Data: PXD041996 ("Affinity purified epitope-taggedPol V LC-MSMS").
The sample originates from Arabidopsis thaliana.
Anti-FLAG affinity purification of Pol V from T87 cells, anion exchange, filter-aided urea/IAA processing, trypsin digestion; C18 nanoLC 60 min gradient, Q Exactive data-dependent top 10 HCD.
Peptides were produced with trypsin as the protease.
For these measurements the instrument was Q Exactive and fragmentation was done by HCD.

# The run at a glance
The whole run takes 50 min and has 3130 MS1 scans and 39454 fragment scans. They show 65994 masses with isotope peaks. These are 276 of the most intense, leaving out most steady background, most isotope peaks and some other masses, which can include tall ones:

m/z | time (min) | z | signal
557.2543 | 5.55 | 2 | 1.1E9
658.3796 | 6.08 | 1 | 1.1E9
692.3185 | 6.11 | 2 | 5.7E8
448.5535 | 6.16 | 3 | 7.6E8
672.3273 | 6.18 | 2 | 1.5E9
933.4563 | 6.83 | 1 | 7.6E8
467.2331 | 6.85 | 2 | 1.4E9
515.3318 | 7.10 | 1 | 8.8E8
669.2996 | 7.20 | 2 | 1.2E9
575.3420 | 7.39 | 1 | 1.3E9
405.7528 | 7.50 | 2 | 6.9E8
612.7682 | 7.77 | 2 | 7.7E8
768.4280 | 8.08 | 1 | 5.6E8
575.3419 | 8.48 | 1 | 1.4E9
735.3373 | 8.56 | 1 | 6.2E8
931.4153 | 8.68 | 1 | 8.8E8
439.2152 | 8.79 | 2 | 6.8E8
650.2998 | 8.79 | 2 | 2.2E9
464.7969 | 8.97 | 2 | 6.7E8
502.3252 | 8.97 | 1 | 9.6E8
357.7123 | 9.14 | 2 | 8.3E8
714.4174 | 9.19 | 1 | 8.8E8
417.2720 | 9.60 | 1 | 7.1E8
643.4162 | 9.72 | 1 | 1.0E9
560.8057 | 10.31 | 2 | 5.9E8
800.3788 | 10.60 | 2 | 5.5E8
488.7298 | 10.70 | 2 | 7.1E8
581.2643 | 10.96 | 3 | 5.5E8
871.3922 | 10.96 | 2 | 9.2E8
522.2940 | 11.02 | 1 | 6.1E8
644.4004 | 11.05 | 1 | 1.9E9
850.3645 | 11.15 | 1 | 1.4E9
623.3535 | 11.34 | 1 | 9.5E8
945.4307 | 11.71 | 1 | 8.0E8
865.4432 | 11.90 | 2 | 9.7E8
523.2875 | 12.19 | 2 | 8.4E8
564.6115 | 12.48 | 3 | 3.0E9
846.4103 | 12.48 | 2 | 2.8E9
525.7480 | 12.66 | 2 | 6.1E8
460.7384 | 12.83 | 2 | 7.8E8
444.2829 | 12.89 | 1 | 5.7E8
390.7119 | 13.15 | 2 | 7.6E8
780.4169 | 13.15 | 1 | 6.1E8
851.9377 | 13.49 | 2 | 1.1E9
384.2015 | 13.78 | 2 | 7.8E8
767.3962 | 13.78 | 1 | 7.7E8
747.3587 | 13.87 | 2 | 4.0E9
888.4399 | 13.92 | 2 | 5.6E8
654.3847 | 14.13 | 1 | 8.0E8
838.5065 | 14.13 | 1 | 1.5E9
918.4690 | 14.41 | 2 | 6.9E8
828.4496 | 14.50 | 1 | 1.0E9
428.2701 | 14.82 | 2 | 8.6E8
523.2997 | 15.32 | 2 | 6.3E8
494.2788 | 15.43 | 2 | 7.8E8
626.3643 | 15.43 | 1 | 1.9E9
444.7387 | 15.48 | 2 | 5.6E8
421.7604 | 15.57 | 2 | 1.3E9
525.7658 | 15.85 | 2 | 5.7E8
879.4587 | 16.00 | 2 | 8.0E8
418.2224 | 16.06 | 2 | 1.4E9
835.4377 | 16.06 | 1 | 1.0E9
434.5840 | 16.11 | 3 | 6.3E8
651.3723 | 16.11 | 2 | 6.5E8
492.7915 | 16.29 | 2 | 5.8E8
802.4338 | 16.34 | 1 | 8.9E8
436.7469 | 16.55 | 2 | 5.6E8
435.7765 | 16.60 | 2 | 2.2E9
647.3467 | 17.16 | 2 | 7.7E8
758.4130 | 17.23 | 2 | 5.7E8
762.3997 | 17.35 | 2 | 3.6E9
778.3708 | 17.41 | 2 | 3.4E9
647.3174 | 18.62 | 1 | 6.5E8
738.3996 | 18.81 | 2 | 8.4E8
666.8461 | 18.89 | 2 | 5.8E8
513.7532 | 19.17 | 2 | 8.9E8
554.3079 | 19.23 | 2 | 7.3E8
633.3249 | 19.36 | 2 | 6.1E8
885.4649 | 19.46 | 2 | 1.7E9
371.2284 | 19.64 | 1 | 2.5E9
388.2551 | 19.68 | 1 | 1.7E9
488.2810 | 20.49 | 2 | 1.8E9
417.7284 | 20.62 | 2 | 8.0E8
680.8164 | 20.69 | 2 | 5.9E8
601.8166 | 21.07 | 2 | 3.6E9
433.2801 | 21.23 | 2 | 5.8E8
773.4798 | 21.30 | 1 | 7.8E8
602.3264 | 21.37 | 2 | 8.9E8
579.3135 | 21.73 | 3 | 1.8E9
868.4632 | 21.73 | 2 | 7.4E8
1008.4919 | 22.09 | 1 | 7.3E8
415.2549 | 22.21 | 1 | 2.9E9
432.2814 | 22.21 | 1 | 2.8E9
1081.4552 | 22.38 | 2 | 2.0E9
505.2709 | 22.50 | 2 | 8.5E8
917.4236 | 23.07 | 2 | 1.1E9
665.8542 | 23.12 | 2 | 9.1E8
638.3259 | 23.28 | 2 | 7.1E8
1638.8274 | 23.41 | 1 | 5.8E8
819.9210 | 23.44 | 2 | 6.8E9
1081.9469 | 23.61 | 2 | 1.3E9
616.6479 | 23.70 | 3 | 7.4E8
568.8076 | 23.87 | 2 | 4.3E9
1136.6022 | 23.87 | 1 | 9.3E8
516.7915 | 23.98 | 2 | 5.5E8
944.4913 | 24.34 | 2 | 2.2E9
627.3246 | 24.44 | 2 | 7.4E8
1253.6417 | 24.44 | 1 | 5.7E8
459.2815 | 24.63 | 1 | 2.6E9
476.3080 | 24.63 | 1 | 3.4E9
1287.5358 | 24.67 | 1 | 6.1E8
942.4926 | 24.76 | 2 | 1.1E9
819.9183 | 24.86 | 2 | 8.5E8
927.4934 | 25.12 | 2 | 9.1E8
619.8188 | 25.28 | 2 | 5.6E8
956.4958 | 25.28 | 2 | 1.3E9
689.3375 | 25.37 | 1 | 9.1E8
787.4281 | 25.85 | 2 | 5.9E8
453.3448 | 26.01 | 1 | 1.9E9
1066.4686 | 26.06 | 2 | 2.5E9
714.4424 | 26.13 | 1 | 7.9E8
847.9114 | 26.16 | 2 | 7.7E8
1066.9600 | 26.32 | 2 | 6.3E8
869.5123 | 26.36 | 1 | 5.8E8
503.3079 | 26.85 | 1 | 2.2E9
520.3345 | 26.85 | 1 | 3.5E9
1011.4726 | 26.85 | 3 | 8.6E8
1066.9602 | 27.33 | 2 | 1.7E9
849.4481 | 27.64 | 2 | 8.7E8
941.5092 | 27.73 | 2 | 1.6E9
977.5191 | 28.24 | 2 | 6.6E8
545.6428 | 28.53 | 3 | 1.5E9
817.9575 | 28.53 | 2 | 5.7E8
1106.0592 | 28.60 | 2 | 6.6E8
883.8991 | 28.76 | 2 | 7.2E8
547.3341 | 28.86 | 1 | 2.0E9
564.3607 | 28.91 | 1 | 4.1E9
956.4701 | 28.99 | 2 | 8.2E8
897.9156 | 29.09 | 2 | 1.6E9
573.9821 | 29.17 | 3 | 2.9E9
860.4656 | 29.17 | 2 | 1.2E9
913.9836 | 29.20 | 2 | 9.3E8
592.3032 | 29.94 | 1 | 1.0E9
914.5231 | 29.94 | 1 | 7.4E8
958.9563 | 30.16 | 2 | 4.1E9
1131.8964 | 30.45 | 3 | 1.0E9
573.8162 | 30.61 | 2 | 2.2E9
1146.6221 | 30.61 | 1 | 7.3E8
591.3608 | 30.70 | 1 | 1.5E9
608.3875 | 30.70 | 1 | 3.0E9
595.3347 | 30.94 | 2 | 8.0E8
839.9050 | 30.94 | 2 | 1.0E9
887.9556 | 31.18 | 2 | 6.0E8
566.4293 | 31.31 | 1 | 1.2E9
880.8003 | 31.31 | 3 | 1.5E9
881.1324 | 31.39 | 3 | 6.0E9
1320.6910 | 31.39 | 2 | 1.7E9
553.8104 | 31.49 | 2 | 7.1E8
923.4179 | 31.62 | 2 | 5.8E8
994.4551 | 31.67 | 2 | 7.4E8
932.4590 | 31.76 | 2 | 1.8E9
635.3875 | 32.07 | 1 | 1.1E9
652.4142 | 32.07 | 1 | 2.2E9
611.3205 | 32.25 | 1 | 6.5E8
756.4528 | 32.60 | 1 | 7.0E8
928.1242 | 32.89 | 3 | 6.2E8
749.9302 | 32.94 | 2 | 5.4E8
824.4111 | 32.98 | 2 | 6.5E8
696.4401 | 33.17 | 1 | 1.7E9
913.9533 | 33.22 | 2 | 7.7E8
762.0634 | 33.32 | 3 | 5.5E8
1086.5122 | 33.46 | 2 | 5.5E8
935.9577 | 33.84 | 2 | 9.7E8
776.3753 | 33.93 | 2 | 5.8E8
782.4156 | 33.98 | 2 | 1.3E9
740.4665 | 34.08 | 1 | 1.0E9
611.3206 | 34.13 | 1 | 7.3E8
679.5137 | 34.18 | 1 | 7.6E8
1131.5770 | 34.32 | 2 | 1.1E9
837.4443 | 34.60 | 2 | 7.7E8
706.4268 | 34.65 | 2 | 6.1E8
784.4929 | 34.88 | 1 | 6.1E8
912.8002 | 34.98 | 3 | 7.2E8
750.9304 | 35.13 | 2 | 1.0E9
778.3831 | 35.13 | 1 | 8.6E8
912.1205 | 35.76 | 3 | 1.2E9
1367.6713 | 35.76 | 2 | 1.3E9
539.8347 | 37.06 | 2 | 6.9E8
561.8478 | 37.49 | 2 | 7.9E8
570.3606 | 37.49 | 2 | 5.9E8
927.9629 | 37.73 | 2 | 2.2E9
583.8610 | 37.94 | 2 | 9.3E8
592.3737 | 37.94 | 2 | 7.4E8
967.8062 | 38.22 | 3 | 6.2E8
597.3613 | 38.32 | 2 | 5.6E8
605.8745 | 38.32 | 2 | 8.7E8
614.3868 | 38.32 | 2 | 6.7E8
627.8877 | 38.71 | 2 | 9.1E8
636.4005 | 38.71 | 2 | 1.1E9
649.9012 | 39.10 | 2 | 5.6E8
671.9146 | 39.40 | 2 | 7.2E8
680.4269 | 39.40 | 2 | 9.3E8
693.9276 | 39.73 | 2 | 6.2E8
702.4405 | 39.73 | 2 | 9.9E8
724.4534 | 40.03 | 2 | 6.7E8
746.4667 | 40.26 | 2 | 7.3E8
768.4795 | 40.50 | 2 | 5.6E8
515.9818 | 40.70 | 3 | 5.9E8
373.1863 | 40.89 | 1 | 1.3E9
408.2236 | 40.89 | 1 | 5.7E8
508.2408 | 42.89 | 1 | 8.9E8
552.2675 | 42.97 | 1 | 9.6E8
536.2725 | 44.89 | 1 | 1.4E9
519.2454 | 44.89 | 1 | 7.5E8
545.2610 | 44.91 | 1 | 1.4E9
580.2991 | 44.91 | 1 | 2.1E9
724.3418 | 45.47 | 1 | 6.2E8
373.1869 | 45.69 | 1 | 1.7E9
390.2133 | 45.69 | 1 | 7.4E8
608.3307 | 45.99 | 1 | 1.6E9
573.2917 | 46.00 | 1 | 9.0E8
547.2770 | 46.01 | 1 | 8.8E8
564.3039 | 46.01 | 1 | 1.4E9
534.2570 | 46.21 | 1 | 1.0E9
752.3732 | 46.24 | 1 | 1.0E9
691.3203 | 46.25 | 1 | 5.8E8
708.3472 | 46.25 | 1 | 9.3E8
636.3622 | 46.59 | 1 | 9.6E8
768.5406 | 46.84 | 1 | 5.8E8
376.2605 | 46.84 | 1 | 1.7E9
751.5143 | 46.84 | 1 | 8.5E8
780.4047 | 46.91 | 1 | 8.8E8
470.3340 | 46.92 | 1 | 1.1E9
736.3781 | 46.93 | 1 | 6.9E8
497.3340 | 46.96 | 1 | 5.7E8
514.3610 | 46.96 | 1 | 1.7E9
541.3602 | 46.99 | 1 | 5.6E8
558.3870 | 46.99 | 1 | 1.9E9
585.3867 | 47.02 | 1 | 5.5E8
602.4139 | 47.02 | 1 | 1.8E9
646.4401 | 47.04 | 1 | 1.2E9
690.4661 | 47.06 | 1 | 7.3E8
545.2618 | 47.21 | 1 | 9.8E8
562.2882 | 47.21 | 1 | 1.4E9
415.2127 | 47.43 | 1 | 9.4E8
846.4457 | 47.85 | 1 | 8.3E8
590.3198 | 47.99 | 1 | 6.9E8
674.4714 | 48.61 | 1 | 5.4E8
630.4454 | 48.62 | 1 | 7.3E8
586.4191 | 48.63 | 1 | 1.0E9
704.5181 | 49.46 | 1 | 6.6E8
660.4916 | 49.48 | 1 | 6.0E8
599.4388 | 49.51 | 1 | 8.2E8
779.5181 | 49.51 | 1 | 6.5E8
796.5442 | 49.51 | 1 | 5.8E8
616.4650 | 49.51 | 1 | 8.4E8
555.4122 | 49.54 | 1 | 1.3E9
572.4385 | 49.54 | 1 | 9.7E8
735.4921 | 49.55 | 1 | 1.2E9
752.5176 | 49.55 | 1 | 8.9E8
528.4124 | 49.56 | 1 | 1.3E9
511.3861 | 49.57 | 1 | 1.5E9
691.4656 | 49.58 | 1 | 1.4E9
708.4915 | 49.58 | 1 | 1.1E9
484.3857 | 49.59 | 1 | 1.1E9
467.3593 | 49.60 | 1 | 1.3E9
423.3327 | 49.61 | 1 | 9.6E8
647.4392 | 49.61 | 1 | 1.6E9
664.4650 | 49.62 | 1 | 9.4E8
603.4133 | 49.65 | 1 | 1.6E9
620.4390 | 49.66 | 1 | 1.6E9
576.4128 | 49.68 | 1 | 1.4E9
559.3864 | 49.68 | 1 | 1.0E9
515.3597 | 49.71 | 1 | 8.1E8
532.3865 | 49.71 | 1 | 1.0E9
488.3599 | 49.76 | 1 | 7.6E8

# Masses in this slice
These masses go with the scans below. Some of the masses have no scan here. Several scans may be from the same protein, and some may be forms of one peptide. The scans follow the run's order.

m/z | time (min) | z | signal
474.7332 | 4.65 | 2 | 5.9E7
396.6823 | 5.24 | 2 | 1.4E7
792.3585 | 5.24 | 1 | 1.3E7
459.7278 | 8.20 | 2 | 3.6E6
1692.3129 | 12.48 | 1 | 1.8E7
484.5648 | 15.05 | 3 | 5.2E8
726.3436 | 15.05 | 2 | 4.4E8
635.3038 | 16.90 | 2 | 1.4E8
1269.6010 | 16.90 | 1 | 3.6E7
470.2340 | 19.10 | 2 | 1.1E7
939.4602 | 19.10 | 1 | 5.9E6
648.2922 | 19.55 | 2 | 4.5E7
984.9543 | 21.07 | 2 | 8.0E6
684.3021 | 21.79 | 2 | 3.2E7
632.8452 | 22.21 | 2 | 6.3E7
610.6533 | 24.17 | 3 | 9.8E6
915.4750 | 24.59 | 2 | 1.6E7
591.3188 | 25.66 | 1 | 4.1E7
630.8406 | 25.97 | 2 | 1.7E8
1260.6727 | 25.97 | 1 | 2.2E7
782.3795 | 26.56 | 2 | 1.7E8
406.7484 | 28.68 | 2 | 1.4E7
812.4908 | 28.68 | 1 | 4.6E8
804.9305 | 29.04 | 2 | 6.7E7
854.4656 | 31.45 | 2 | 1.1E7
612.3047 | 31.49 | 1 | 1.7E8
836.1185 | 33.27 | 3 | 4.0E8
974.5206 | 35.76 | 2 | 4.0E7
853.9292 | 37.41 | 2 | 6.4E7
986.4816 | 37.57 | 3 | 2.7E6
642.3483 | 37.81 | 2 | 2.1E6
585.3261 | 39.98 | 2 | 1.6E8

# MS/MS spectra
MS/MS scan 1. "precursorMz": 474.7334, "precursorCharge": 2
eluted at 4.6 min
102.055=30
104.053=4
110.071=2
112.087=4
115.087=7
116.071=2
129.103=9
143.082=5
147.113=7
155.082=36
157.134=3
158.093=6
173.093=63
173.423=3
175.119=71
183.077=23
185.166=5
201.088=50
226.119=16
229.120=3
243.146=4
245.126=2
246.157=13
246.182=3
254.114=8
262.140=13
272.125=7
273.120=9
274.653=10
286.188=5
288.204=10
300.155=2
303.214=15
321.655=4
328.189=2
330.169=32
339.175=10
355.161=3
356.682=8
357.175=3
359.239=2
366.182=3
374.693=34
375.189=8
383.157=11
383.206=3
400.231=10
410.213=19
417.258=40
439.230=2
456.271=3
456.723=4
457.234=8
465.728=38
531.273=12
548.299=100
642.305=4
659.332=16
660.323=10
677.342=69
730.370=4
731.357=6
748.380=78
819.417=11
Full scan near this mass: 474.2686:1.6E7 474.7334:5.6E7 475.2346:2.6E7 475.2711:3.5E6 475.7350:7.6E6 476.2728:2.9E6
Interpretation: EAAEMNKR (very high, 99%)
From: Elongation factor 1-alpha 1 (A1, P0DH99)
What each peak is:
  102.055 a1+
  104.053 imm M
  112.087 imm R-NH3
  115.087 int AA-CO
  143.082 int AA
  158.093 y1-NH3+
  173.093 a2+
  175.119 y1+
  183.077 b2-H2O+
  201.088 b2+
  243.146 int NK
  254.114 b3-H2O+
  272.125 b3+
  274.653 y4++
  286.188 y2-NH3+
  303.214 y2+
  330.169 y5-H2O++
  339.175 y5++
  366.182 y6-NH3++
  374.693 y6++
  383.157 b4-H2O+
  400.231 y3-NH3+
  410.213 y7++
  417.258 y3+
  465.728 precursor-H2O++
  531.273 y4-NH3+
  548.299 y4+
  659.332 y5-H2O+
  677.342 y5+
  730.370 y6-H2O+
  731.357 y6-NH3+
  748.380 y6+
  819.417 y7+

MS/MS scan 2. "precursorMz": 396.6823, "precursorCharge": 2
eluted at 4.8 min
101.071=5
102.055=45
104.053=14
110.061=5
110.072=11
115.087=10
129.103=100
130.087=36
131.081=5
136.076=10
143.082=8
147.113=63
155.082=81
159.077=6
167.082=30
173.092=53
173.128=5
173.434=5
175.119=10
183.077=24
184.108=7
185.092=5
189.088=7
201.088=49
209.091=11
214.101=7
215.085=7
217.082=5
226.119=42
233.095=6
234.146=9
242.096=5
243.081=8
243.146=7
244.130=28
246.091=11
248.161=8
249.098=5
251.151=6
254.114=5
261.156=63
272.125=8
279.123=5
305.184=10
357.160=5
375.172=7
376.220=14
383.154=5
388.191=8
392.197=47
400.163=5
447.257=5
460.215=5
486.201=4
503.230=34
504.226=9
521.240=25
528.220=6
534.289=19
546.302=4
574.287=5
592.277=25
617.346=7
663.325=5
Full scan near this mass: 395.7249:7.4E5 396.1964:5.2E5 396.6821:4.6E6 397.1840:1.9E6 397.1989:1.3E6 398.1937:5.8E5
Against scan 1, this peptide measures about 156.10 Da lighter. The peaks in common include scan 1's b2+ and b3+. Shifted by that mass: that scan's y2+ to 147.113 (y1+ here), y3+ to 261.156 (y2+ here), y4+ to 392.197 (y3+ here), y5+ to 521.240 (y4+ here), y6+ to 592.277 (y5+ here).
Interpretation: EAAEMNK (very high, 99%)
From: Elongation factor 1-alpha 1 (A1, P0DH99)
What each peak is:
  102.055 a1+
  104.053 imm M
  115.087 int AA-CO
  129.103 y1-H2O+
  130.087 y1-NH3+
  143.082 int AA
  147.113 y1+
  173.092 a2+
  183.077 b2-H2O+
  201.088 b2+
  243.146 y2-H2O+
  244.130 a3+
  246.091 int MN
  254.114 b3-H2O+
  261.156 y2+
  272.125 b3+
  375.172 y3-NH3+
  383.154 b4-H2O+
  392.197 y3+
  503.230 y4-H2O+
  521.240 y4+
  592.277 y5+

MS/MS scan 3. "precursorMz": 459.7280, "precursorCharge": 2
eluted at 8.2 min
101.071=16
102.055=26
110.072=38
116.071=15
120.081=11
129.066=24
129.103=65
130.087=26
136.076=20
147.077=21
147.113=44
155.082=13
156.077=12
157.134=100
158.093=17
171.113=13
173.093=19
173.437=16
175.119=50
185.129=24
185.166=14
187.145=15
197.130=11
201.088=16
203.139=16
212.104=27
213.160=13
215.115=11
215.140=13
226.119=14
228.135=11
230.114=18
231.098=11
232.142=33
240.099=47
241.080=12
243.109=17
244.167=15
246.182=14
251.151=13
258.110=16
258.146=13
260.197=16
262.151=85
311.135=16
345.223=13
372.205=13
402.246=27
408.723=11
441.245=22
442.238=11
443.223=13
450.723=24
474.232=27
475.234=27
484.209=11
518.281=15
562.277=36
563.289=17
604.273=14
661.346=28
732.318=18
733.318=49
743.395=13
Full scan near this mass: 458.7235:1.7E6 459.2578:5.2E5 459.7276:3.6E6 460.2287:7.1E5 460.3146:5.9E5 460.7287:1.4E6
Interpretation: QEVC[+57.0215]AVGR (very high, 99%)
From: Inosine-5'-monophosphate dehydrogenase 2 (At1g16350, Q9SA34) (or a close relative)
What each peak is:
  101.071 a1+
  102.055 imm E
  158.093 y1-NH3+
  175.119 y1+
  215.115 y2-NH3+
  228.135 int AVG
  230.114 a2+
  232.142 y2+
  240.099 b2-H2O+
  241.080 b2-NH3+
  258.110 b2+
  402.246 y4+
  450.723 precursor-H2O++
  562.277 y5+
  661.346 y6+

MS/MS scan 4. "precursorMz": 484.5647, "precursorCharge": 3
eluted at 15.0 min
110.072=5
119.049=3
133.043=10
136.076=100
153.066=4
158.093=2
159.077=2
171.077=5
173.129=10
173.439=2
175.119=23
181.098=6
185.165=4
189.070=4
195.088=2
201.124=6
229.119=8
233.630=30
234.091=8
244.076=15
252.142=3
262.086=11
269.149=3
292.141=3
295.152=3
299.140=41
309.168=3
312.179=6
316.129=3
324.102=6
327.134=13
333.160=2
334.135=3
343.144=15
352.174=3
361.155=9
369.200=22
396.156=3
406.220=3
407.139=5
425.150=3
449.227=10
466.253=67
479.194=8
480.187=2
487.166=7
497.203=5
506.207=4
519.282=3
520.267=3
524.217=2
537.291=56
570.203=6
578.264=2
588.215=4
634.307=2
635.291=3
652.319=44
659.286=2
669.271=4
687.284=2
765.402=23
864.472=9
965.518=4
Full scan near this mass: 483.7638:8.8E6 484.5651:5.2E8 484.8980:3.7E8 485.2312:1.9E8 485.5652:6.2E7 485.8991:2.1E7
Interpretation: YYC[+57.0215]TVIDAPGHR (very high, 99%)
From: Elongation factor 1-alpha 1 (A1, P0DH99)
What each peak is:
  110.072 imm H
  133.043 imm C(cam)
  136.076 imm Y
  158.093 y1-NH3+
  173.129 int TV-CO
  175.119 y1+
  195.088 int GH
  201.124 int TV
  229.119 int ID
  233.630 y4++
  234.091 int C[+57.0215]T-CO
  244.076 int C[+57.0215]T-H2O
  262.086 int C[+57.0215]T
  269.149 y5++
  292.141 int PGH
  295.152 y2-NH3+
  299.140 a2+
  312.179 y2+
  324.102 int YC[+57.0215]
  327.134 b2+
  343.144 int C[+57.0215]TV-H2O
  352.174 y3-NH3+
  361.155 int C[+57.0215]TV
  369.200 y3+
  407.139 int YC[+57.0215]T-H2O
  425.150 int YC[+57.0215]T
  449.227 y4-NH3+
  466.253 y4+
  487.166 b3+
  520.267 y5-NH3+
  524.217 int YC[+57.0215]TV
  537.291 y5+
  570.203 b4-H2O+
  588.215 b4+
  634.307 y6-H2O+
  635.291 y6-NH3+
  652.319 y6+
  659.286 a5+
  669.271 b5-H2O+
  687.284 b5+
  765.402 y7+
  864.472 y8+
  965.518 y9+

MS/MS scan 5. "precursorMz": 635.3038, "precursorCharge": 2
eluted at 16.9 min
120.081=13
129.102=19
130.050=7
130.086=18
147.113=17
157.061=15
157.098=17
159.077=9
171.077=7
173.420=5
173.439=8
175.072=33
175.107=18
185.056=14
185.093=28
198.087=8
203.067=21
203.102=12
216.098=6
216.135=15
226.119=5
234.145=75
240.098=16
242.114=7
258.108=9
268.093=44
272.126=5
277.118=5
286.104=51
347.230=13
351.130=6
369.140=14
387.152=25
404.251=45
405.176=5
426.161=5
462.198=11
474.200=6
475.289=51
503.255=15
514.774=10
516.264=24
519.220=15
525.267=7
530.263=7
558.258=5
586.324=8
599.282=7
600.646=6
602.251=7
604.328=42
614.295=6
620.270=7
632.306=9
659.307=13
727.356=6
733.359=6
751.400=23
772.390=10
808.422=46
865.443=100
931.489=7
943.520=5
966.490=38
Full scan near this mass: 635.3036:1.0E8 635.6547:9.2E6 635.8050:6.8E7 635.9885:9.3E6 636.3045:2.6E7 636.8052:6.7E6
Interpretation: DSTTGGFEAGISK (very high, 99%)
From: Elongation factor 1-alpha 1 (A1, P0DH99)
What each peak is:
  120.081 imm F
  129.102 y1-H2O+
  130.086 y1-NH3+
  147.113 y1+
  159.077 int TG
  175.072 a2+
  175.107 int TT-CO
  185.056 b2-H2O+
  185.093 int TT-H2O
  198.087 int TGG-H2O
  203.067 b2+
  203.102 int TT
  216.098 int TGG
  216.135 y2-H2O+
  234.145 y2+
  240.098 int EAG-H2O
  258.108 int EAG
  277.118 int FE
  286.104 b3-H2O+
  347.230 y3+
  387.152 b4-H2O+
  404.251 y4+
  405.176 int GFEA
  475.289 y5+
  525.267 y11-H2O++
  586.324 y6-H2O+
  604.328 y6+
  751.400 y7+
  808.422 y8+
  865.443 y9+
  966.490 y10+

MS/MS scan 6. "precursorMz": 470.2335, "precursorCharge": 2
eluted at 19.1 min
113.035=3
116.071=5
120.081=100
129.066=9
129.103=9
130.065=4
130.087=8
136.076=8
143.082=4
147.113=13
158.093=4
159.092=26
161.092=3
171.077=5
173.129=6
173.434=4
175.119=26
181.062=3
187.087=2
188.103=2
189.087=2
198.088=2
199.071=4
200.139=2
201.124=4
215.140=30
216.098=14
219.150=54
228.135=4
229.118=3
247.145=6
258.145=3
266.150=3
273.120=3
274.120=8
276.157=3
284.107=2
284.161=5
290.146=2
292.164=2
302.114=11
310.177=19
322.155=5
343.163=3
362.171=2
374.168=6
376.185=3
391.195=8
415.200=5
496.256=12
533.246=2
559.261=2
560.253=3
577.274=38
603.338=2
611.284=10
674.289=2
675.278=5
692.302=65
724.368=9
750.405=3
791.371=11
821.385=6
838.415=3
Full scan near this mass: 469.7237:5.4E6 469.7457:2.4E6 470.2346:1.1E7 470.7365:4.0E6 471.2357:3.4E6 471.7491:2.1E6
Interpretation: TNLDWYK (very high, 99%)
From: Elongation factor 1-alpha 1 (A1, P0DH99)
What each peak is:
  129.103 y1-H2O+
  130.087 y1-NH3+
  136.076 imm Y
  147.113 y1+
  159.092 imm W
  188.103 a2+
  198.088 b2-H2O+
  199.071 b2-NH3+
  216.098 b2+
  292.164 y2-H2O+
  310.177 y2+
  343.163 int NLD
  415.200 int LDW
  496.256 y3+
  611.284 y4+
  724.368 y5+
  821.385 y6-NH3+
  838.415 y6+

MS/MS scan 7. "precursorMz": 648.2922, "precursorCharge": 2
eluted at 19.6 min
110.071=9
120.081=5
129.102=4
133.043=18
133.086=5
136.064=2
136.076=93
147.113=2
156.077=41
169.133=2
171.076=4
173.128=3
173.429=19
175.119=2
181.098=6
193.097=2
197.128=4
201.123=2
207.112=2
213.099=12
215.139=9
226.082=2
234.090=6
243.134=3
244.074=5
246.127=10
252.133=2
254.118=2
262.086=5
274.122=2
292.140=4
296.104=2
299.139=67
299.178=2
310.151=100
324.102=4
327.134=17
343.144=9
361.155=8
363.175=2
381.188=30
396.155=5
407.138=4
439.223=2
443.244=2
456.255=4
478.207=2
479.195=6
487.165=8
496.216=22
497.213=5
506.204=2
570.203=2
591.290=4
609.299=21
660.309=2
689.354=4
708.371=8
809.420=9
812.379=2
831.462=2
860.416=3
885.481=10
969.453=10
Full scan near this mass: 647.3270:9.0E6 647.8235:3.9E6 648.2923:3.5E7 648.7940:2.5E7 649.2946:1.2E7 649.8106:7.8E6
Against scan 4, this peptide measures about 156.10 Da lighter. Recurring here: that scan's b2+ and b3+. Moved by the same mass: that scan's y2+ to 156.077 (y1+ here), y3+ to 213.099 (y2+ here), y4+ to 310.151 (y3+ here), y5+ to 381.188 (y4+ here), y6+ to 496.216 (y5+ here).
Interpretation: YYC[+57.0215]TVIDAPGH (very high, 99%)
From: Elongation factor 1-alpha 1 (A1, P0DH99)
What each peak is:
  110.071 imm H
  133.043 imm C(cam)
  136.076 imm Y
  156.077 y1+
  173.128 int TV-CO
  201.123 int TV
  213.099 y2+
  234.090 int C[+57.0215]T-CO
  244.074 int C[+57.0215]T-H2O
  262.086 int C[+57.0215]T
  292.140 y3-H2O+
  296.104 int YC[+57.0215]-CO
  299.139 a2+
  310.151 y3+
  324.102 int YC[+57.0215]
  327.134 b2+
  343.144 int C[+57.0215]TV-H2O
  361.155 int C[+57.0215]TV
  363.175 y4-H2O+
  381.188 y4+
  478.207 y5-H2O+
  487.165 b3+
  496.216 y5+
  570.203 b4-H2O+
  591.290 y6-H2O+
  609.299 y6+
  708.371 y7+
  809.420 y8+
  969.453 y9+

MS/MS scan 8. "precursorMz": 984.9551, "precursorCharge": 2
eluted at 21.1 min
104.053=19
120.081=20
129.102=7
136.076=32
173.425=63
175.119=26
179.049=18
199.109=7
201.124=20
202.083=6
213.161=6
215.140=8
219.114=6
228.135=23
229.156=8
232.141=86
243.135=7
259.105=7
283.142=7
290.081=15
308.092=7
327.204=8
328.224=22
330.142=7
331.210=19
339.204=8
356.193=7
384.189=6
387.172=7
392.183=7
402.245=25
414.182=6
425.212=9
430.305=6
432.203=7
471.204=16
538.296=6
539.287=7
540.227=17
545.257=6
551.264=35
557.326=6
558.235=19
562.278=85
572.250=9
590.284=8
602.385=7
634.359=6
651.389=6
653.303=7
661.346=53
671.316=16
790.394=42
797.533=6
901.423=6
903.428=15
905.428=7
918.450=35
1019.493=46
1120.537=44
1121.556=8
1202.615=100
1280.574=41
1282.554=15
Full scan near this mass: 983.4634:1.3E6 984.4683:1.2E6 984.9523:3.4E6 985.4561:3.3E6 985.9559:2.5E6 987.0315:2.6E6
Against scan 3, this peptide measures about 1050.45 Da heavier. Shared peaks include scan 3's y1+, y2+, y4+, y5+ and y6+.
Interpretation: VGMGSGSIC[+57.0215]TTQEVC[+57.0215]AVGR (very high, 99%)
From: Inosine-5'-monophosphate dehydrogenase 2 (At1g16350, Q9SA34) (or a close relative)
What each peak is:
  104.053 imm M
  129.102 a2+
  175.119 y1+
  201.124 int SI
  202.083 int GSG
  228.135 int AVG
  232.141 y2+
  331.210 y3+
  402.245 y4+
  414.182 b5-H2O+
  471.204 b6-H2O+
  545.257 y5-NH3+
  558.235 b7-H2O+
  562.278 y5+
  661.346 y6+
  671.316 b8-H2O+
  790.394 y7+
  901.423 y8-NH3+
  918.450 y8+
  1019.493 y9+
  1120.537 y10+
  1280.574 y11+

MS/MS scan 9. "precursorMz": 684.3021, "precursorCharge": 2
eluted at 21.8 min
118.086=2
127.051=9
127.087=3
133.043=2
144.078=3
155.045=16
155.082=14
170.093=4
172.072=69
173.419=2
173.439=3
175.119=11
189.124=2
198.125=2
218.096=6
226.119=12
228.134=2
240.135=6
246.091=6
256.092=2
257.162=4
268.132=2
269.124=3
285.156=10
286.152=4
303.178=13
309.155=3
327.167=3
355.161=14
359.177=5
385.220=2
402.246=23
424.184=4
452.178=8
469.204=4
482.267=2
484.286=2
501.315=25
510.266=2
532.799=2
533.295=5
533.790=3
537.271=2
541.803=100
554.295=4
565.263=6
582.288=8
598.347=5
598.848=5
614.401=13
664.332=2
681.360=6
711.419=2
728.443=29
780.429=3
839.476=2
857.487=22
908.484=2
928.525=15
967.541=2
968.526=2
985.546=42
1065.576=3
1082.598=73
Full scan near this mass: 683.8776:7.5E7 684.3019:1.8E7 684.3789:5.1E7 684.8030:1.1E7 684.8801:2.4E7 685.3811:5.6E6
Interpretation: NMITGTSQADC[+57.0215]AV (very low, 35%)
From: Elongation factor 1-alpha 1 (A1, P0DH99), if the peptide is right
What each peak is:
  118.086 y1+
  133.043 imm C(cam)
  189.124 y2+
  218.096 a2+
  246.091 b2+
  359.177 b3+

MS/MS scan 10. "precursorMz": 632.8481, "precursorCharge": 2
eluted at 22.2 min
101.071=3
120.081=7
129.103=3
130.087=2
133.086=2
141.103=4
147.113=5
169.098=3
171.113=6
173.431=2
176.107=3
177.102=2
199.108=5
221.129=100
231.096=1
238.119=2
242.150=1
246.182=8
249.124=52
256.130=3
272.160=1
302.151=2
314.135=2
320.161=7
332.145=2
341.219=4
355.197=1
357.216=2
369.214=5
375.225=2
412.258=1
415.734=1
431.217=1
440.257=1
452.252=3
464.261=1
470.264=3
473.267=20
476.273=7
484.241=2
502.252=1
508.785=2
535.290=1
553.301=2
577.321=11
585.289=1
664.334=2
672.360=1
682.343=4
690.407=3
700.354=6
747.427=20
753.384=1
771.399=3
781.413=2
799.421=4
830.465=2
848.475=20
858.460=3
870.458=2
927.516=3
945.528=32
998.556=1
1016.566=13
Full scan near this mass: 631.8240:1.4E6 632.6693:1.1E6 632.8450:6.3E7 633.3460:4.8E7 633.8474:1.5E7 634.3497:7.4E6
Interpretation: TFAPTGLTTEVK (high, 90%)
From: Elongation factor 1-alpha 1 (A1, P0DH99)
What each peak is:
  120.081 imm F
  129.103 y1-H2O+
  130.087 y1-NH3+
  141.103 int AP-CO
  147.113 y1+
  169.098 int AP
  171.113 int GL
  199.108 int PT
  221.129 a2+
  238.119 int PTG-H2O
  246.182 y2+
  249.124 b2+
  256.130 int PTG
  272.160 int TGL
  302.151 b3-H2O+
  314.135 int TTE-H2O
  320.161 b3+
  332.145 int TTE
  357.216 y3-H2O+
  369.214 int PTGL
  375.225 y3+
  415.734 y8-H2O++
  431.217 int TTEV
  464.261 y9-H2O++
  470.264 int PTGLT
  473.267 y9++
  476.273 y4+
  508.785 y10++
  577.321 y5+
  690.407 y6+
  747.427 y7+
  771.399 b8-H2O+
  830.465 y8-H2O+
  848.475 y8+
  927.516 y9-H2O+
  945.528 y9+
  998.556 y10-H2O+
  1016.566 y10+

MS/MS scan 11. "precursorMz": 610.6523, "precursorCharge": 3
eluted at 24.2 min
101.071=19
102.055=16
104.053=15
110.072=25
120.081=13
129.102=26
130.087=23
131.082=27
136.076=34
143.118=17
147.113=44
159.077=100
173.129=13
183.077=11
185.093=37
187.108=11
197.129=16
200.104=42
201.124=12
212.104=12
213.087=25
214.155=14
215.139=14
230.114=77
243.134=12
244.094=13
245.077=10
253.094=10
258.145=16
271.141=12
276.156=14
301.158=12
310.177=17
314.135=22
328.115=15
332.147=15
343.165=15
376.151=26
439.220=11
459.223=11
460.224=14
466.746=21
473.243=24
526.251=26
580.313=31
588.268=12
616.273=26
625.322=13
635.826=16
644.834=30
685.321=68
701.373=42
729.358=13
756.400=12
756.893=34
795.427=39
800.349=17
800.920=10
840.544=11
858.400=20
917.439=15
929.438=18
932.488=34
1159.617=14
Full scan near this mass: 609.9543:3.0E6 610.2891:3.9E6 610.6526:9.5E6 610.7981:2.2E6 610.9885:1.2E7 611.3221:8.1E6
Interpretation: TGAAQIEGGIHGLVSYEK (very high, 99%)
From: Inosine-5'-monophosphate dehydrogenase 2 (At1g16350, Q9SA34)
What each peak is:
  101.071 imm Q
  102.055 imm E
  110.072 imm H
  129.102 y1-H2O+
  130.087 y1-NH3+
  131.082 a2+
  136.076 imm Y
  147.113 y1+
  159.077 b2+
  187.108 int VS
  200.104 int AQ
  212.104 b3-H2O+
  215.139 int IE-CO
  230.114 b3+
  243.134 int IE
  244.094 int EGG
  258.145 y2-H2O+
  271.141 int AAQ
  276.156 y2+
  439.220 y3+
  466.746 y8++
  526.251 y4+
  580.313 y11++
  625.322 y5+
  635.826 y12-H2O++
  644.834 y12++
  701.373 y13++
  756.400 y14-H2O++
  756.893 y14-NH3++
  795.427 y7+
  800.920 y15++
  932.488 y8+
  1159.617 y11+
Likely also present: VTYHDIEAVDPDYYK/3 at m/z 609.96, with b2+ 201.124, y2+ 310.177, y3+ 473.243, y4+ 588.268, b5+ 616.273, y5+ 685.321, b6+ 729.358, y6+ 800.349, b7+ 858.400, b8+ 929.438

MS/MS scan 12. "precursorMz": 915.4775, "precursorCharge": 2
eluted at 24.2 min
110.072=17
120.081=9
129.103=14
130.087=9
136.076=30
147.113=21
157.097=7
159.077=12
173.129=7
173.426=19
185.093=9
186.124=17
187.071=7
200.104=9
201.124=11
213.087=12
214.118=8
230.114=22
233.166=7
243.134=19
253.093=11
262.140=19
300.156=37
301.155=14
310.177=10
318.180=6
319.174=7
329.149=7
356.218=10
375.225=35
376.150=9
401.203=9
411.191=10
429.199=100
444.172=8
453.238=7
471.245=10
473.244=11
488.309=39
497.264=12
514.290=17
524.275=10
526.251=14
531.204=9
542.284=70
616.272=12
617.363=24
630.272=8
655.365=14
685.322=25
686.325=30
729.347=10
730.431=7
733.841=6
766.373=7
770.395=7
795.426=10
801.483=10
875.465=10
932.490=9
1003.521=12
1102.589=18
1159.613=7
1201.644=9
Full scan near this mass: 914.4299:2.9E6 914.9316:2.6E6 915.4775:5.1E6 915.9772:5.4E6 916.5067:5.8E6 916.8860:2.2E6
Same neutral mass as scan 11, in a different charge state and at about the same time. Recurring here: that scan's b2+, b3+, y1+, y4+, y7+, y8+ and y11+.
Interpretation: TGAAQIEGGIHGLVSYEK (very high, 98%)
From: Inosine-5'-monophosphate dehydrogenase 2 (At1g16350, Q9SA34)
What each peak is:
  110.072 imm H
  129.103 y1-H2O+
  130.087 y1-NH3+
  136.076 imm Y
  147.113 y1+
  159.077 b2+
  200.104 int GAA
  230.114 b3+
  300.156 int IEG
  301.155 b4+
  526.251 y4+
  795.426 y7+
  932.490 y8+
  1102.589 y10+
  1159.613 y11+

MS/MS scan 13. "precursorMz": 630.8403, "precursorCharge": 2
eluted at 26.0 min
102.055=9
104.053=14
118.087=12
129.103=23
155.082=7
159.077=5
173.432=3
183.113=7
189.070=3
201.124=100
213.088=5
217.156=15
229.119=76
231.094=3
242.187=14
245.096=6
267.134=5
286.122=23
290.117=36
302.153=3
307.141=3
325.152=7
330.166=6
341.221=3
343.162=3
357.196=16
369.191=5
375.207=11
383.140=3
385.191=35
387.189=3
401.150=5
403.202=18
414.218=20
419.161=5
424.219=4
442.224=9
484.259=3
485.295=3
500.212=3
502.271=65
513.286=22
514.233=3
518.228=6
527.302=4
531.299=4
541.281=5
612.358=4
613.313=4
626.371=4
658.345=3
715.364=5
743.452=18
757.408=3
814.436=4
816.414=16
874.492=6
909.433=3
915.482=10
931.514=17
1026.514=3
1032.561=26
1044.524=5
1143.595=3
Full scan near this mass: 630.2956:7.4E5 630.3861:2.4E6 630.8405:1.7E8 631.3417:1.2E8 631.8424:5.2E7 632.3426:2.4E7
Interpretation: VETGMIKPGMVV (very high, 99%)
From: Elongation factor 1-alpha 1 (A1, P0DH99)
What each peak is:
  102.055 imm E
  104.053 imm M
  118.087 y1+
  155.082 int PG
  159.077 int TG
  189.070 int GM
  201.124 a2+
  217.156 y2+
  229.119 b2+
  242.187 int IK
  286.122 int PGM
  290.117 int TGM
  302.153 int GMI
  330.166 b3+
  385.191 int PGMV
  387.189 b4+
  403.202 int TGMI
  414.218 int KPGM
  419.161 int ETGM
  502.271 y5+
  518.228 b5+
  743.452 y7+
  874.492 y8+
  931.514 y9+
  1026.514 b10-H2O+
  1032.561 y10+
  1044.524 b10+
  1143.595 b11+

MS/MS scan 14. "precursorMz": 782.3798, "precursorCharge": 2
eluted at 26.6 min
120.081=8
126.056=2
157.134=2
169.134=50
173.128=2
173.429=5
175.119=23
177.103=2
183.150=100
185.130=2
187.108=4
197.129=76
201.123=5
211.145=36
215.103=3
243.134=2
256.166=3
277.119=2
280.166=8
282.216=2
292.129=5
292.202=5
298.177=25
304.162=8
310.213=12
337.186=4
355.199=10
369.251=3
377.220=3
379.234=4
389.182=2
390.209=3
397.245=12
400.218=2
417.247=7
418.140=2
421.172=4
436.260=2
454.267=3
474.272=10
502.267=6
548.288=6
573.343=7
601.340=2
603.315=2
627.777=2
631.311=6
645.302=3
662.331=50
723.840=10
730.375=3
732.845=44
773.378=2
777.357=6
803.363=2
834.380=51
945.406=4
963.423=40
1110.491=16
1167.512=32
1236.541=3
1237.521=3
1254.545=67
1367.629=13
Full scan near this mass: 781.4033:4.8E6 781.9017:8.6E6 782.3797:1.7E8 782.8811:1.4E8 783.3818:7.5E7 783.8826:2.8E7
Interpretation: VPISGFEGDNMIER (very high, 99%)
From: Elongation factor 1-alpha 1 (A1, P0DH99)
What each peak is:
  120.081 imm F
  169.134 a2+
  173.128 int IS-CO
  175.119 y1+
  183.150 int PI-CO
  197.129 b2+
  201.123 int IS
  211.145 int PI
  243.134 int IE
  277.119 int FE
  280.166 int PIS-H2O
  282.216 a3+
  292.129 int SGF
  292.202 b3-H2O+
  298.177 int PIS
  304.162 y2+
  310.213 b3+
  355.199 int PISG
  369.251 a4+
  379.234 b4-H2O+
  397.245 b4+
  400.218 y3-NH3+
  417.247 y3+
  418.140 int GDNM
  421.172 int SGFE
  436.260 b5-H2O+
  454.267 b5+
  502.267 int PISGF
  548.288 y4+
  573.343 a6+
  601.340 b6+
  627.777 y11++
  631.311 int PISGFE
  645.302 y5-NH3+
  662.331 y5+
  723.840 y13-H2O++
  730.375 b7+
  732.845 y13++
  773.378 precursor-H2O++
  777.357 y6+
  834.380 y7+
  945.406 y8-H2O+
  963.423 y8+
  1110.491 y9+
  1167.512 y10+
  1236.541 y11-H2O+
  1237.521 y11-NH3+
  1254.545 y11+
  1367.629 y12+

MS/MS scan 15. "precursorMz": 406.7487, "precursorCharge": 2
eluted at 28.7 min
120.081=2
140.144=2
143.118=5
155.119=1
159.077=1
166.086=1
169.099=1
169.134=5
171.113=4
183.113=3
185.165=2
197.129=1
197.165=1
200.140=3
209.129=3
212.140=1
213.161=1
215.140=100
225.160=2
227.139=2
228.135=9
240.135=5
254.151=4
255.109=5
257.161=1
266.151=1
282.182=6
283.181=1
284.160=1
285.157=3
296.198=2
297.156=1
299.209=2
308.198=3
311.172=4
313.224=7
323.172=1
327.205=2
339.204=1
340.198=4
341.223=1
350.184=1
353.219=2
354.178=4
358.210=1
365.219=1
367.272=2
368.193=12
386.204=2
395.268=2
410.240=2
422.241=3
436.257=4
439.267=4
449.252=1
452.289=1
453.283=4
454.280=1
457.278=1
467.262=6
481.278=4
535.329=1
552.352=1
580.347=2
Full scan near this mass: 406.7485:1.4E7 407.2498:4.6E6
Interpretation: IGGIGTVPV (high, 95%)
From: Elongation factor 1-alpha 1 (A1, P0DH99)
What each peak is:
  143.118 a2+
  159.077 int GT
  171.113 b2+
  197.129 y2-H2O+
  200.140 a3+
  215.140 y2+
  228.135 b3+
  285.157 int GGIG
  296.198 y3-H2O+
  313.224 a4+
  341.223 b4+
  481.278 b6-H2O+
  580.347 b7-H2O+

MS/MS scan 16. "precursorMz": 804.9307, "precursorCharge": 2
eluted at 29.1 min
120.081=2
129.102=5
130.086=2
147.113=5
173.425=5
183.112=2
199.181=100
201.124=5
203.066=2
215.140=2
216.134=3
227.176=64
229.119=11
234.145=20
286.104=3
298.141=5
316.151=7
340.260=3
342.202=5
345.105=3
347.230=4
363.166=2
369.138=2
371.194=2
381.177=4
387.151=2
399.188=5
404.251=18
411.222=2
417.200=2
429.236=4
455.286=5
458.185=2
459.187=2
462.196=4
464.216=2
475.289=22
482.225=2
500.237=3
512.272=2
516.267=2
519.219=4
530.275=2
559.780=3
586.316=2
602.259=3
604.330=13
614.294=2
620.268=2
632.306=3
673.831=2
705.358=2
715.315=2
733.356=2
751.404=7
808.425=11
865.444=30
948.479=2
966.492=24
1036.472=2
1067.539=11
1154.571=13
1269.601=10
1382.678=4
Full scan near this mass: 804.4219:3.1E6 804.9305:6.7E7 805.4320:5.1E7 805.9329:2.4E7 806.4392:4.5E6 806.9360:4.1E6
Compared with scan 5, the neutral mass is about 339.25 Da heavier. Shared peaks include scan 5's y3+, y4+, y5+, y6+, y7+, y8+, y9+ and y10+.
Interpretation: LIIDSTTGGFEAGISK (very high, 99%)
From: Elongation factor 1-alpha 1 (A1, P0DH99)
What each peak is:
  120.081 imm F
  129.102 y1-H2O+
  130.086 y1-NH3+
  147.113 y1+
  183.112 int IS-H2O
  199.181 a2+
  201.124 int IS
  203.066 int DS
  216.134 y2-H2O+
  227.176 b2+
  229.119 int ID
  234.145 y2+
  298.141 int IDS-H2O
  316.151 int IDS
  340.260 b3+
  342.202 int IID
  347.230 y3+
  363.166 int TGGF
  371.194 int EAGI
  404.251 y4+
  417.200 int IDST
  429.236 int IIDS
  455.286 b4+
  475.289 y5+
  586.316 y6-H2O+
  604.330 y6+
  751.404 y7+
  808.425 y8+
  865.444 y9+
  948.479 y10-H2O+
  966.492 y10+
  1067.539 y11+
  1154.571 y12+
  1269.601 y13+
  1382.678 y14+

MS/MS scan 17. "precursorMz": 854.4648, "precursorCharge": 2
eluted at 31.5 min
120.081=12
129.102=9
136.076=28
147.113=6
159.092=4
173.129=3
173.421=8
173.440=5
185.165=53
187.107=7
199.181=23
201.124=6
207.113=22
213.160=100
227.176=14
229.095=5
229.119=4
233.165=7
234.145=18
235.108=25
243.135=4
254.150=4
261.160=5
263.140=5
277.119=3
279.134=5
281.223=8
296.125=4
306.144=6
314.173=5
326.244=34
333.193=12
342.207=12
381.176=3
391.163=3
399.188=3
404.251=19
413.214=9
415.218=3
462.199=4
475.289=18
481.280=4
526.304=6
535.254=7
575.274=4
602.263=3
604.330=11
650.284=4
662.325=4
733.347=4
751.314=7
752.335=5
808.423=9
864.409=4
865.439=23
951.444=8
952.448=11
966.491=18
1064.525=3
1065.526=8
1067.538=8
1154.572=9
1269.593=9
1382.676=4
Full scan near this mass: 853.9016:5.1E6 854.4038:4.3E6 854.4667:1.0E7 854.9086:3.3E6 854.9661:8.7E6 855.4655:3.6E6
Relative to scan 16, the neutral mass is about 99.07 Da heavier. Recurring here: scan 16's y6+, y8+, y9+, y10+, y11+, y12+, y13+ and y14+. Moved by the same mass: scan 16's b2+ to 326.244 (b3+ here).
Interpretation: VLIIDSTTGGFEAGISK (very high, 99%)
From: Elongation factor 1-alpha 1 (A1, P0DH99)
What each peak is:
  120.081 imm F
  129.102 y1-H2O+
  147.113 y1+
  173.129 int IS-CO
  185.165 a2+
  199.181 int LI-CO
  201.124 int IS
  213.160 b2+
  227.176 int LI
  229.119 int ID
  234.145 y2+
  277.119 int FE
  326.244 b3+
  391.163 int GGFE
  404.251 y4+
  475.289 y5+
  604.330 y6+
  808.423 y8+
  865.439 y9+
  966.491 y10+
  1067.538 y11+
  1154.572 y12+
  1269.593 y13+
  1382.676 y14+

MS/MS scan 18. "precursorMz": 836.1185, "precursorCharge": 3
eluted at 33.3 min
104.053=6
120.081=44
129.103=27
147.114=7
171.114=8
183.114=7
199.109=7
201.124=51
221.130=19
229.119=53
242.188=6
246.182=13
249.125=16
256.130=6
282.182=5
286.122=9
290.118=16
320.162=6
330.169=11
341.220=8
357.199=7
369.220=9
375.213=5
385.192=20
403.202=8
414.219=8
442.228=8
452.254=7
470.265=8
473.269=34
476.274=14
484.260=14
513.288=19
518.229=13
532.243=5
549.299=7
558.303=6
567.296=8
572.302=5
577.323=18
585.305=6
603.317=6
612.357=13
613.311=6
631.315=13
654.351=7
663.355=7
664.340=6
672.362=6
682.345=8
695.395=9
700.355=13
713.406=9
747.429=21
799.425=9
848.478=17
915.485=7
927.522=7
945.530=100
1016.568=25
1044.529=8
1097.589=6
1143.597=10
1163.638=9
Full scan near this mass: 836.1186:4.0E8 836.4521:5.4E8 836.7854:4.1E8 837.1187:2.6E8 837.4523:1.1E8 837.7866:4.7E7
Against scan 10, the neutral mass is about 1241.65 Da heavier. Recurring here: that scan's y2+, y4+, y5+, y7+, y8+, y9+, y9++ and y10+.
Interpretation: VETGMIKPGMVVTFAPTGLTTEVK (very high, 99%)
From: Elongation factor 1-alpha 1 (A1, P0DH99)
What each peak is:
  104.053 imm M
  120.081 imm F
  129.103 y1-H2O+
  147.114 y1+
  171.114 int GL
  199.109 int PT
  201.124 a2+
  221.130 int TF-CO
  229.119 b2+
  242.188 int IK
  246.182 y2+
  249.125 int TF
  256.130 int PTG
  286.122 int PGM
  290.118 int TGM
  320.162 int TFA
  330.169 b3+
  385.192 int PGMV
  403.202 int TGMI
  414.219 int KPGM
  470.265 int PTGLT
  473.269 y9++
  476.274 y4+
  484.260 int PGMVV
  518.229 b5+
  572.302 b11++
  577.323 y5+
  603.317 a6+
  613.311 b6-H2O+
  631.315 b6+
  663.355 b13-H2O++
  672.362 b13++
  747.429 y7+
  848.478 y8+
  927.522 y9-H2O+
  945.530 y9+
  1016.568 y10+
  1044.529 b10+
  1143.597 b11+
  1163.638 y11+

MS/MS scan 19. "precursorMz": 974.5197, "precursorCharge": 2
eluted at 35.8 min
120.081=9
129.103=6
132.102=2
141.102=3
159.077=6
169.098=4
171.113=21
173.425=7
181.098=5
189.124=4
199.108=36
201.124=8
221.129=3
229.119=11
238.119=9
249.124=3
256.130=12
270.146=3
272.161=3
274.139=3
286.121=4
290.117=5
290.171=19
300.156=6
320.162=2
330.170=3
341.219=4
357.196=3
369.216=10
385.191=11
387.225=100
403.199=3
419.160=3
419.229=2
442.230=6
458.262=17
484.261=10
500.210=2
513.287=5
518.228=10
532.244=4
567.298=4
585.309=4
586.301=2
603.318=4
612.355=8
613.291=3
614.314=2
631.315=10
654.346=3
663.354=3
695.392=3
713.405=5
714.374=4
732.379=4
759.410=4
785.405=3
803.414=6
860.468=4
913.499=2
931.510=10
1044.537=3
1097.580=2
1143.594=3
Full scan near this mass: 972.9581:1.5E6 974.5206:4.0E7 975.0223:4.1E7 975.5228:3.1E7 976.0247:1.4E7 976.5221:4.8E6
Relative to scan 18, this peptide measures about 558.31 Da lighter. Shared peaks include scan 18's b2+, b3+, b5+, b6+, b10+ and b11+. Shifted by that mass: that scan's y7+ to 189.124 (y2+ here), y8+ to 290.171 (y3+ here), y9+ to 387.225 (y4+ here), y10+ to 458.262 (y5+ here).
Interpretation: VETGMIKPGMVVTFAPTGL (very high, 99%)
From: Elongation factor 1-alpha 1 (A1, P0DH99)
What each peak is:
  120.081 imm F
  132.102 y1+
  141.102 int AP-CO
  159.077 int TG
  169.098 int AP
  171.113 y2-H2O+
  181.098 int PT-H2O
  189.124 y2+
  199.108 int PT
  201.124 a2+
  221.129 int TF-CO
  229.119 b2+
  238.119 int PTG-H2O
  249.124 int TF
  256.130 int PTG
  270.146 int APT
  272.161 y3-H2O+
  286.121 int PGM
  290.117 int TGM
  290.171 y3+
  320.162 int TFA
  330.170 b3+
  369.216 y4-H2O+
  385.191 int PGMV
  387.225 y4+
  403.199 int TGMI
  419.160 int ETGM
  419.229 int VTFA
  458.262 y5+
  484.261 int PGMVV
  518.228 b5+
  585.309 int PGMVVT
  603.318 a6+
  631.315 b6+
  663.354 b13-H2O++
  759.410 b7+
  860.468 y17++
  1044.537 b10+
  1143.594 b11+

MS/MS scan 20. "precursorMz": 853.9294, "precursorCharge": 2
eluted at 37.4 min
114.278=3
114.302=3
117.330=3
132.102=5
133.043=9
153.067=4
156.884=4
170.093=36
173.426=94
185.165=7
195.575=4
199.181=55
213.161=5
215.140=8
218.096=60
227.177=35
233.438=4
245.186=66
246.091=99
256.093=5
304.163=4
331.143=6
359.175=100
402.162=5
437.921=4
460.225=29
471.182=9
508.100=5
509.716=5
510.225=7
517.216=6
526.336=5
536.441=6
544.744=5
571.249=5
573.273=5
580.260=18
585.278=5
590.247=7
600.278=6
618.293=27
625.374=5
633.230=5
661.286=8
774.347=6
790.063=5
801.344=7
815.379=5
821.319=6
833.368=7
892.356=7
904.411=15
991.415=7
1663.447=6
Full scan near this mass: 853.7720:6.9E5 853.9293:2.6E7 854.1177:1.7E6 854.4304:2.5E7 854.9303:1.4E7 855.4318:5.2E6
Interpretation: NMITGTSQADC[+57.0215]AVLII (very high, 99%)
From: Elongation factor 1-alpha 1 (A1, P0DH99)
What each peak is:
  132.102 y1+
  133.043 imm C(cam)
  185.165 int VL-CO
  213.161 int VL
  215.140 int IT
  218.096 a2+
  227.177 y2-H2O+
  245.186 y2+
  246.091 b2+
  331.143 int C[+57.0215]AV
  359.175 b3+
  402.162 int SQAD
  460.225 b4+
  600.278 b6-H2O+
  618.293 b6+
  815.379 b8-H2O+
  904.411 b9+

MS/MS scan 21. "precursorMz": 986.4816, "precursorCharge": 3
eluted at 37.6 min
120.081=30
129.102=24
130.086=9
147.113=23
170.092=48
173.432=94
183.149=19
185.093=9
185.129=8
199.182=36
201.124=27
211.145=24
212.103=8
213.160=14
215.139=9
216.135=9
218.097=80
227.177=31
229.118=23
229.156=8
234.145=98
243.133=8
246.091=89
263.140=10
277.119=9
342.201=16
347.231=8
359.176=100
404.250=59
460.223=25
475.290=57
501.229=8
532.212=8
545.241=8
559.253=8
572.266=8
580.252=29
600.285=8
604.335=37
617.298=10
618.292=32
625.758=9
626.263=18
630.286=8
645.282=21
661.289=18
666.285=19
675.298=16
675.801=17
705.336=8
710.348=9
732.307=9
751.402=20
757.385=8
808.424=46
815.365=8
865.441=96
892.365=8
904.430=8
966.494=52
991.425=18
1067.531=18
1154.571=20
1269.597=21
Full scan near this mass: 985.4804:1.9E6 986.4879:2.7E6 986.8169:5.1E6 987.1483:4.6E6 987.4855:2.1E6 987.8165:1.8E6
Relative to scan 17, the neutral mass is about 1249.51 Da heavier. Recurring here: scan 17's y5+, y6+, y8+, y9+, y10+, y11+, y12+ and y13+.
Interpretation: NMITGTSQADC[+57.0215]AVLIIDSTTGGFEAGISK (very high, 99%)
From: Elongation factor 1-alpha 1 (A1, P0DH99)
What each peak is:
  120.081 imm F
  129.102 y1-H2O+
  130.086 y1-NH3+
  147.113 y1+
  199.182 int LI-CO
  201.124 int IS
  213.160 int VL
  215.139 int IT
  216.135 y2-H2O+
  218.097 a2+
  227.177 int LI
  229.118 int ID
  234.145 y2+
  246.091 b2+
  277.119 int FE
  342.201 int IID
  347.231 y3+
  359.176 b3+
  404.250 y4+
  460.223 b4+
  475.290 y5+
  600.285 b6-H2O+
  604.335 y6+
  618.292 b6+
  705.336 b7+
  751.402 y7+
  808.424 y8+
  815.365 b8-H2O+
  865.441 y9+
  904.430 b9+
  966.494 y10+
  1067.531 y11+
  1154.571 y12+
  1269.597 y13+

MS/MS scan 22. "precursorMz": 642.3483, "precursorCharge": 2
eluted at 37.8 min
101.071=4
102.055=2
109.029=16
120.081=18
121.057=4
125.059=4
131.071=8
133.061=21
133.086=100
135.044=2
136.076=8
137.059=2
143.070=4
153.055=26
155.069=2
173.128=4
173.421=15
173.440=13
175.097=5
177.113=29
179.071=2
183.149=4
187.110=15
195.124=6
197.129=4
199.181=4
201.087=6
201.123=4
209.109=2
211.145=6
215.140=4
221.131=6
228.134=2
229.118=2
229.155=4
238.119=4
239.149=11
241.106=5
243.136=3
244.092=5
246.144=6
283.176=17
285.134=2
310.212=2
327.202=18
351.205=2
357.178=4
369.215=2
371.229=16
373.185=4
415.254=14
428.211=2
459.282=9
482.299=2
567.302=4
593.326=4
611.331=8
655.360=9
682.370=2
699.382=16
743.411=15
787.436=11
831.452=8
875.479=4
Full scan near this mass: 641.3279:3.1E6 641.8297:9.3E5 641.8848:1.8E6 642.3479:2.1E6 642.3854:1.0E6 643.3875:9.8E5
Interpretation: GPTLLEALDQIN (high, 90%)
From: Elongation factor 1-alpha 1 (A1, P0DH99)
What each peak is:
  101.071 imm Q
  102.055 imm E
  133.061 y1+
  228.134 a3+
  229.118 y2-NH3+
  238.119 b3-H2O+
  246.144 y2+
  351.205 b4-H2O+
  357.178 y3-NH3+
  369.215 b4+
  482.299 b5+
  593.326 b6-H2O+
  611.331 b6+
  682.370 b7+

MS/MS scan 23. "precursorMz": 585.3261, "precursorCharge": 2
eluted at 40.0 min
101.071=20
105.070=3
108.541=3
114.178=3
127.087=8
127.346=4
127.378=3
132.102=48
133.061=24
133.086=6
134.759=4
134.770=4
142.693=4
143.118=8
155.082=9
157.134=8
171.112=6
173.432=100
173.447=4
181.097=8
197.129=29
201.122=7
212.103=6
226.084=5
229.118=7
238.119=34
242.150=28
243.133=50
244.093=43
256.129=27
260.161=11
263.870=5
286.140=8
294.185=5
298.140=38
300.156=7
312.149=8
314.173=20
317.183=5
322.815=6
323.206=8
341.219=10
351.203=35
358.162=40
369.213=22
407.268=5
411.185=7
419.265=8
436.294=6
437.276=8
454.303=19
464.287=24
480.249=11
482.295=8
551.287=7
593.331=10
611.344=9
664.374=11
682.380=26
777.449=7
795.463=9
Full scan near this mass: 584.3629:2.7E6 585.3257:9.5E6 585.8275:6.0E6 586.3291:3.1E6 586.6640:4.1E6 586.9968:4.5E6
Compared with scan 22, this peptide measures about 114.04 Da lighter. Recurring here: that scan's b4+, b5+, b6+ and b7+. Moved by the same mass: scan 22's y2+ to 132.102 (y1+ here).
Interpretation: GPTLLEALDQI (very high, 99%)
From: Elongation factor 1-alpha 1 (A1, P0DH99)
What each peak is:
  101.071 imm Q
  127.087 a2+
  132.102 y1+
  155.082 b2+
  201.122 int LD-CO
  229.118 int LD
  238.119 b3-H2O+
  242.150 y2-H2O+
  243.133 y2-NH3+
  244.093 int DQ
  256.129 b3+
  260.161 y2+
  300.156 int ALD
  314.173 int LEA
  341.219 a4+
  351.203 b4-H2O+
  358.162 y3-NH3+
  369.213 b4+
  454.303 a5+
  464.287 b5-H2O+
  482.295 b5+
  593.331 b6-H2O+
  611.344 b6+
  664.374 b7-H2O+
  682.380 b7+
  777.449 b8-H2O+
  795.463 b8+

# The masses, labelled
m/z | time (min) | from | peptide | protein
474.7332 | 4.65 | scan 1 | EAAEMNKR | A1
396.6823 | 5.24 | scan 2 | EAAEMNK | A1
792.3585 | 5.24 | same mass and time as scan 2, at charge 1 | EAAEMNK | A1
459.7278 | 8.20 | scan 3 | QEVC[+57.0215]AVGR | At1g16350 (or a close relative)
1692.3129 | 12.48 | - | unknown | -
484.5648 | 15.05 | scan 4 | YYC[+57.0215]TVIDAPGHR | A1
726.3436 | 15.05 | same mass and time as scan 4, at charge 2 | YYC[+57.0215]TVIDAPGHR | A1
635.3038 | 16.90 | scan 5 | DSTTGGFEAGISK | A1
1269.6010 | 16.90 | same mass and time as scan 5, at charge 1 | DSTTGGFEAGISK | A1
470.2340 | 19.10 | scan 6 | TNLDWYK | A1
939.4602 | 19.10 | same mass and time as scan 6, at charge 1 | TNLDWYK | A1
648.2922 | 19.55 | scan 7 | YYC[+57.0215]TVIDAPGH | A1
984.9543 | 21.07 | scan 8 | VGMGSGSIC[+57.0215]TTQEVC[+57.0215]AVGR | At1g16350 (or a close relative)
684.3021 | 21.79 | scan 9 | NMITGTSQADC[+57.0215]AV (only a guess) | A1, if the peptide is right
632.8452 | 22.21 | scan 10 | TFAPTGLTTEVK | A1
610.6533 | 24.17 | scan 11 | TGAAQIEGGIHGLVSYEK | At1g16350
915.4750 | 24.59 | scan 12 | TGAAQIEGGIHGLVSYEK | At1g16350
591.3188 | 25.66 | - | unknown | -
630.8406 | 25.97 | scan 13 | VETGMIKPGMVV | A1
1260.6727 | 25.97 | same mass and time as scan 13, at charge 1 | VETGMIKPGMVV | A1
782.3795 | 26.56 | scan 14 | VPISGFEGDNMIER | A1
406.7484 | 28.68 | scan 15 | IGGIGTVPV | A1
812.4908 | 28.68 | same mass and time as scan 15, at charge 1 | IGGIGTVPV | A1
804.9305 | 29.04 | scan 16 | LIIDSTTGGFEAGISK | A1
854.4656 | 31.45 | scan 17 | VLIIDSTTGGFEAGISK | A1
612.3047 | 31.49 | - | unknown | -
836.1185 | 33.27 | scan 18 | VETGMIKPGMVVTFAPTGLTTEVK | A1
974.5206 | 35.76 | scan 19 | VETGMIKPGMVVTFAPTGL | A1
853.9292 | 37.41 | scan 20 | NMITGTSQADC[+57.0215]AVLII | A1
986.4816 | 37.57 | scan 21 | NMITGTSQADC[+57.0215]AVLIIDSTTGGFEAGISK | A1
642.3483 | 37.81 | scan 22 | GPTLLEALDQIN | A1
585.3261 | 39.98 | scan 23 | GPTLLEALDQI | A1

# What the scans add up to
- Scans 1, 2, 4, 5, 6, 7, 10, 13, 14, 15, 16, 17, 18, 19, 20, 21, 22 and 23: 18 peptides of Elongation factor 1-alpha 1 (A1, P0DH99). These scans cover residues 45-52, 85-96, 101-129, 191-204, 206-224, 244-252 and 255-278 of its 449 residues. Scan 9 may belong here too.
- Scans 3, 8, 11 and 12: 3 peptides of Inosine-5'-monophosphate dehydrogenase 2 (At1g16350, Q9SA34). These scans cover residues 313-331 and 482-499 of its 502 residues. 2 of the peptides could also come from a close relative.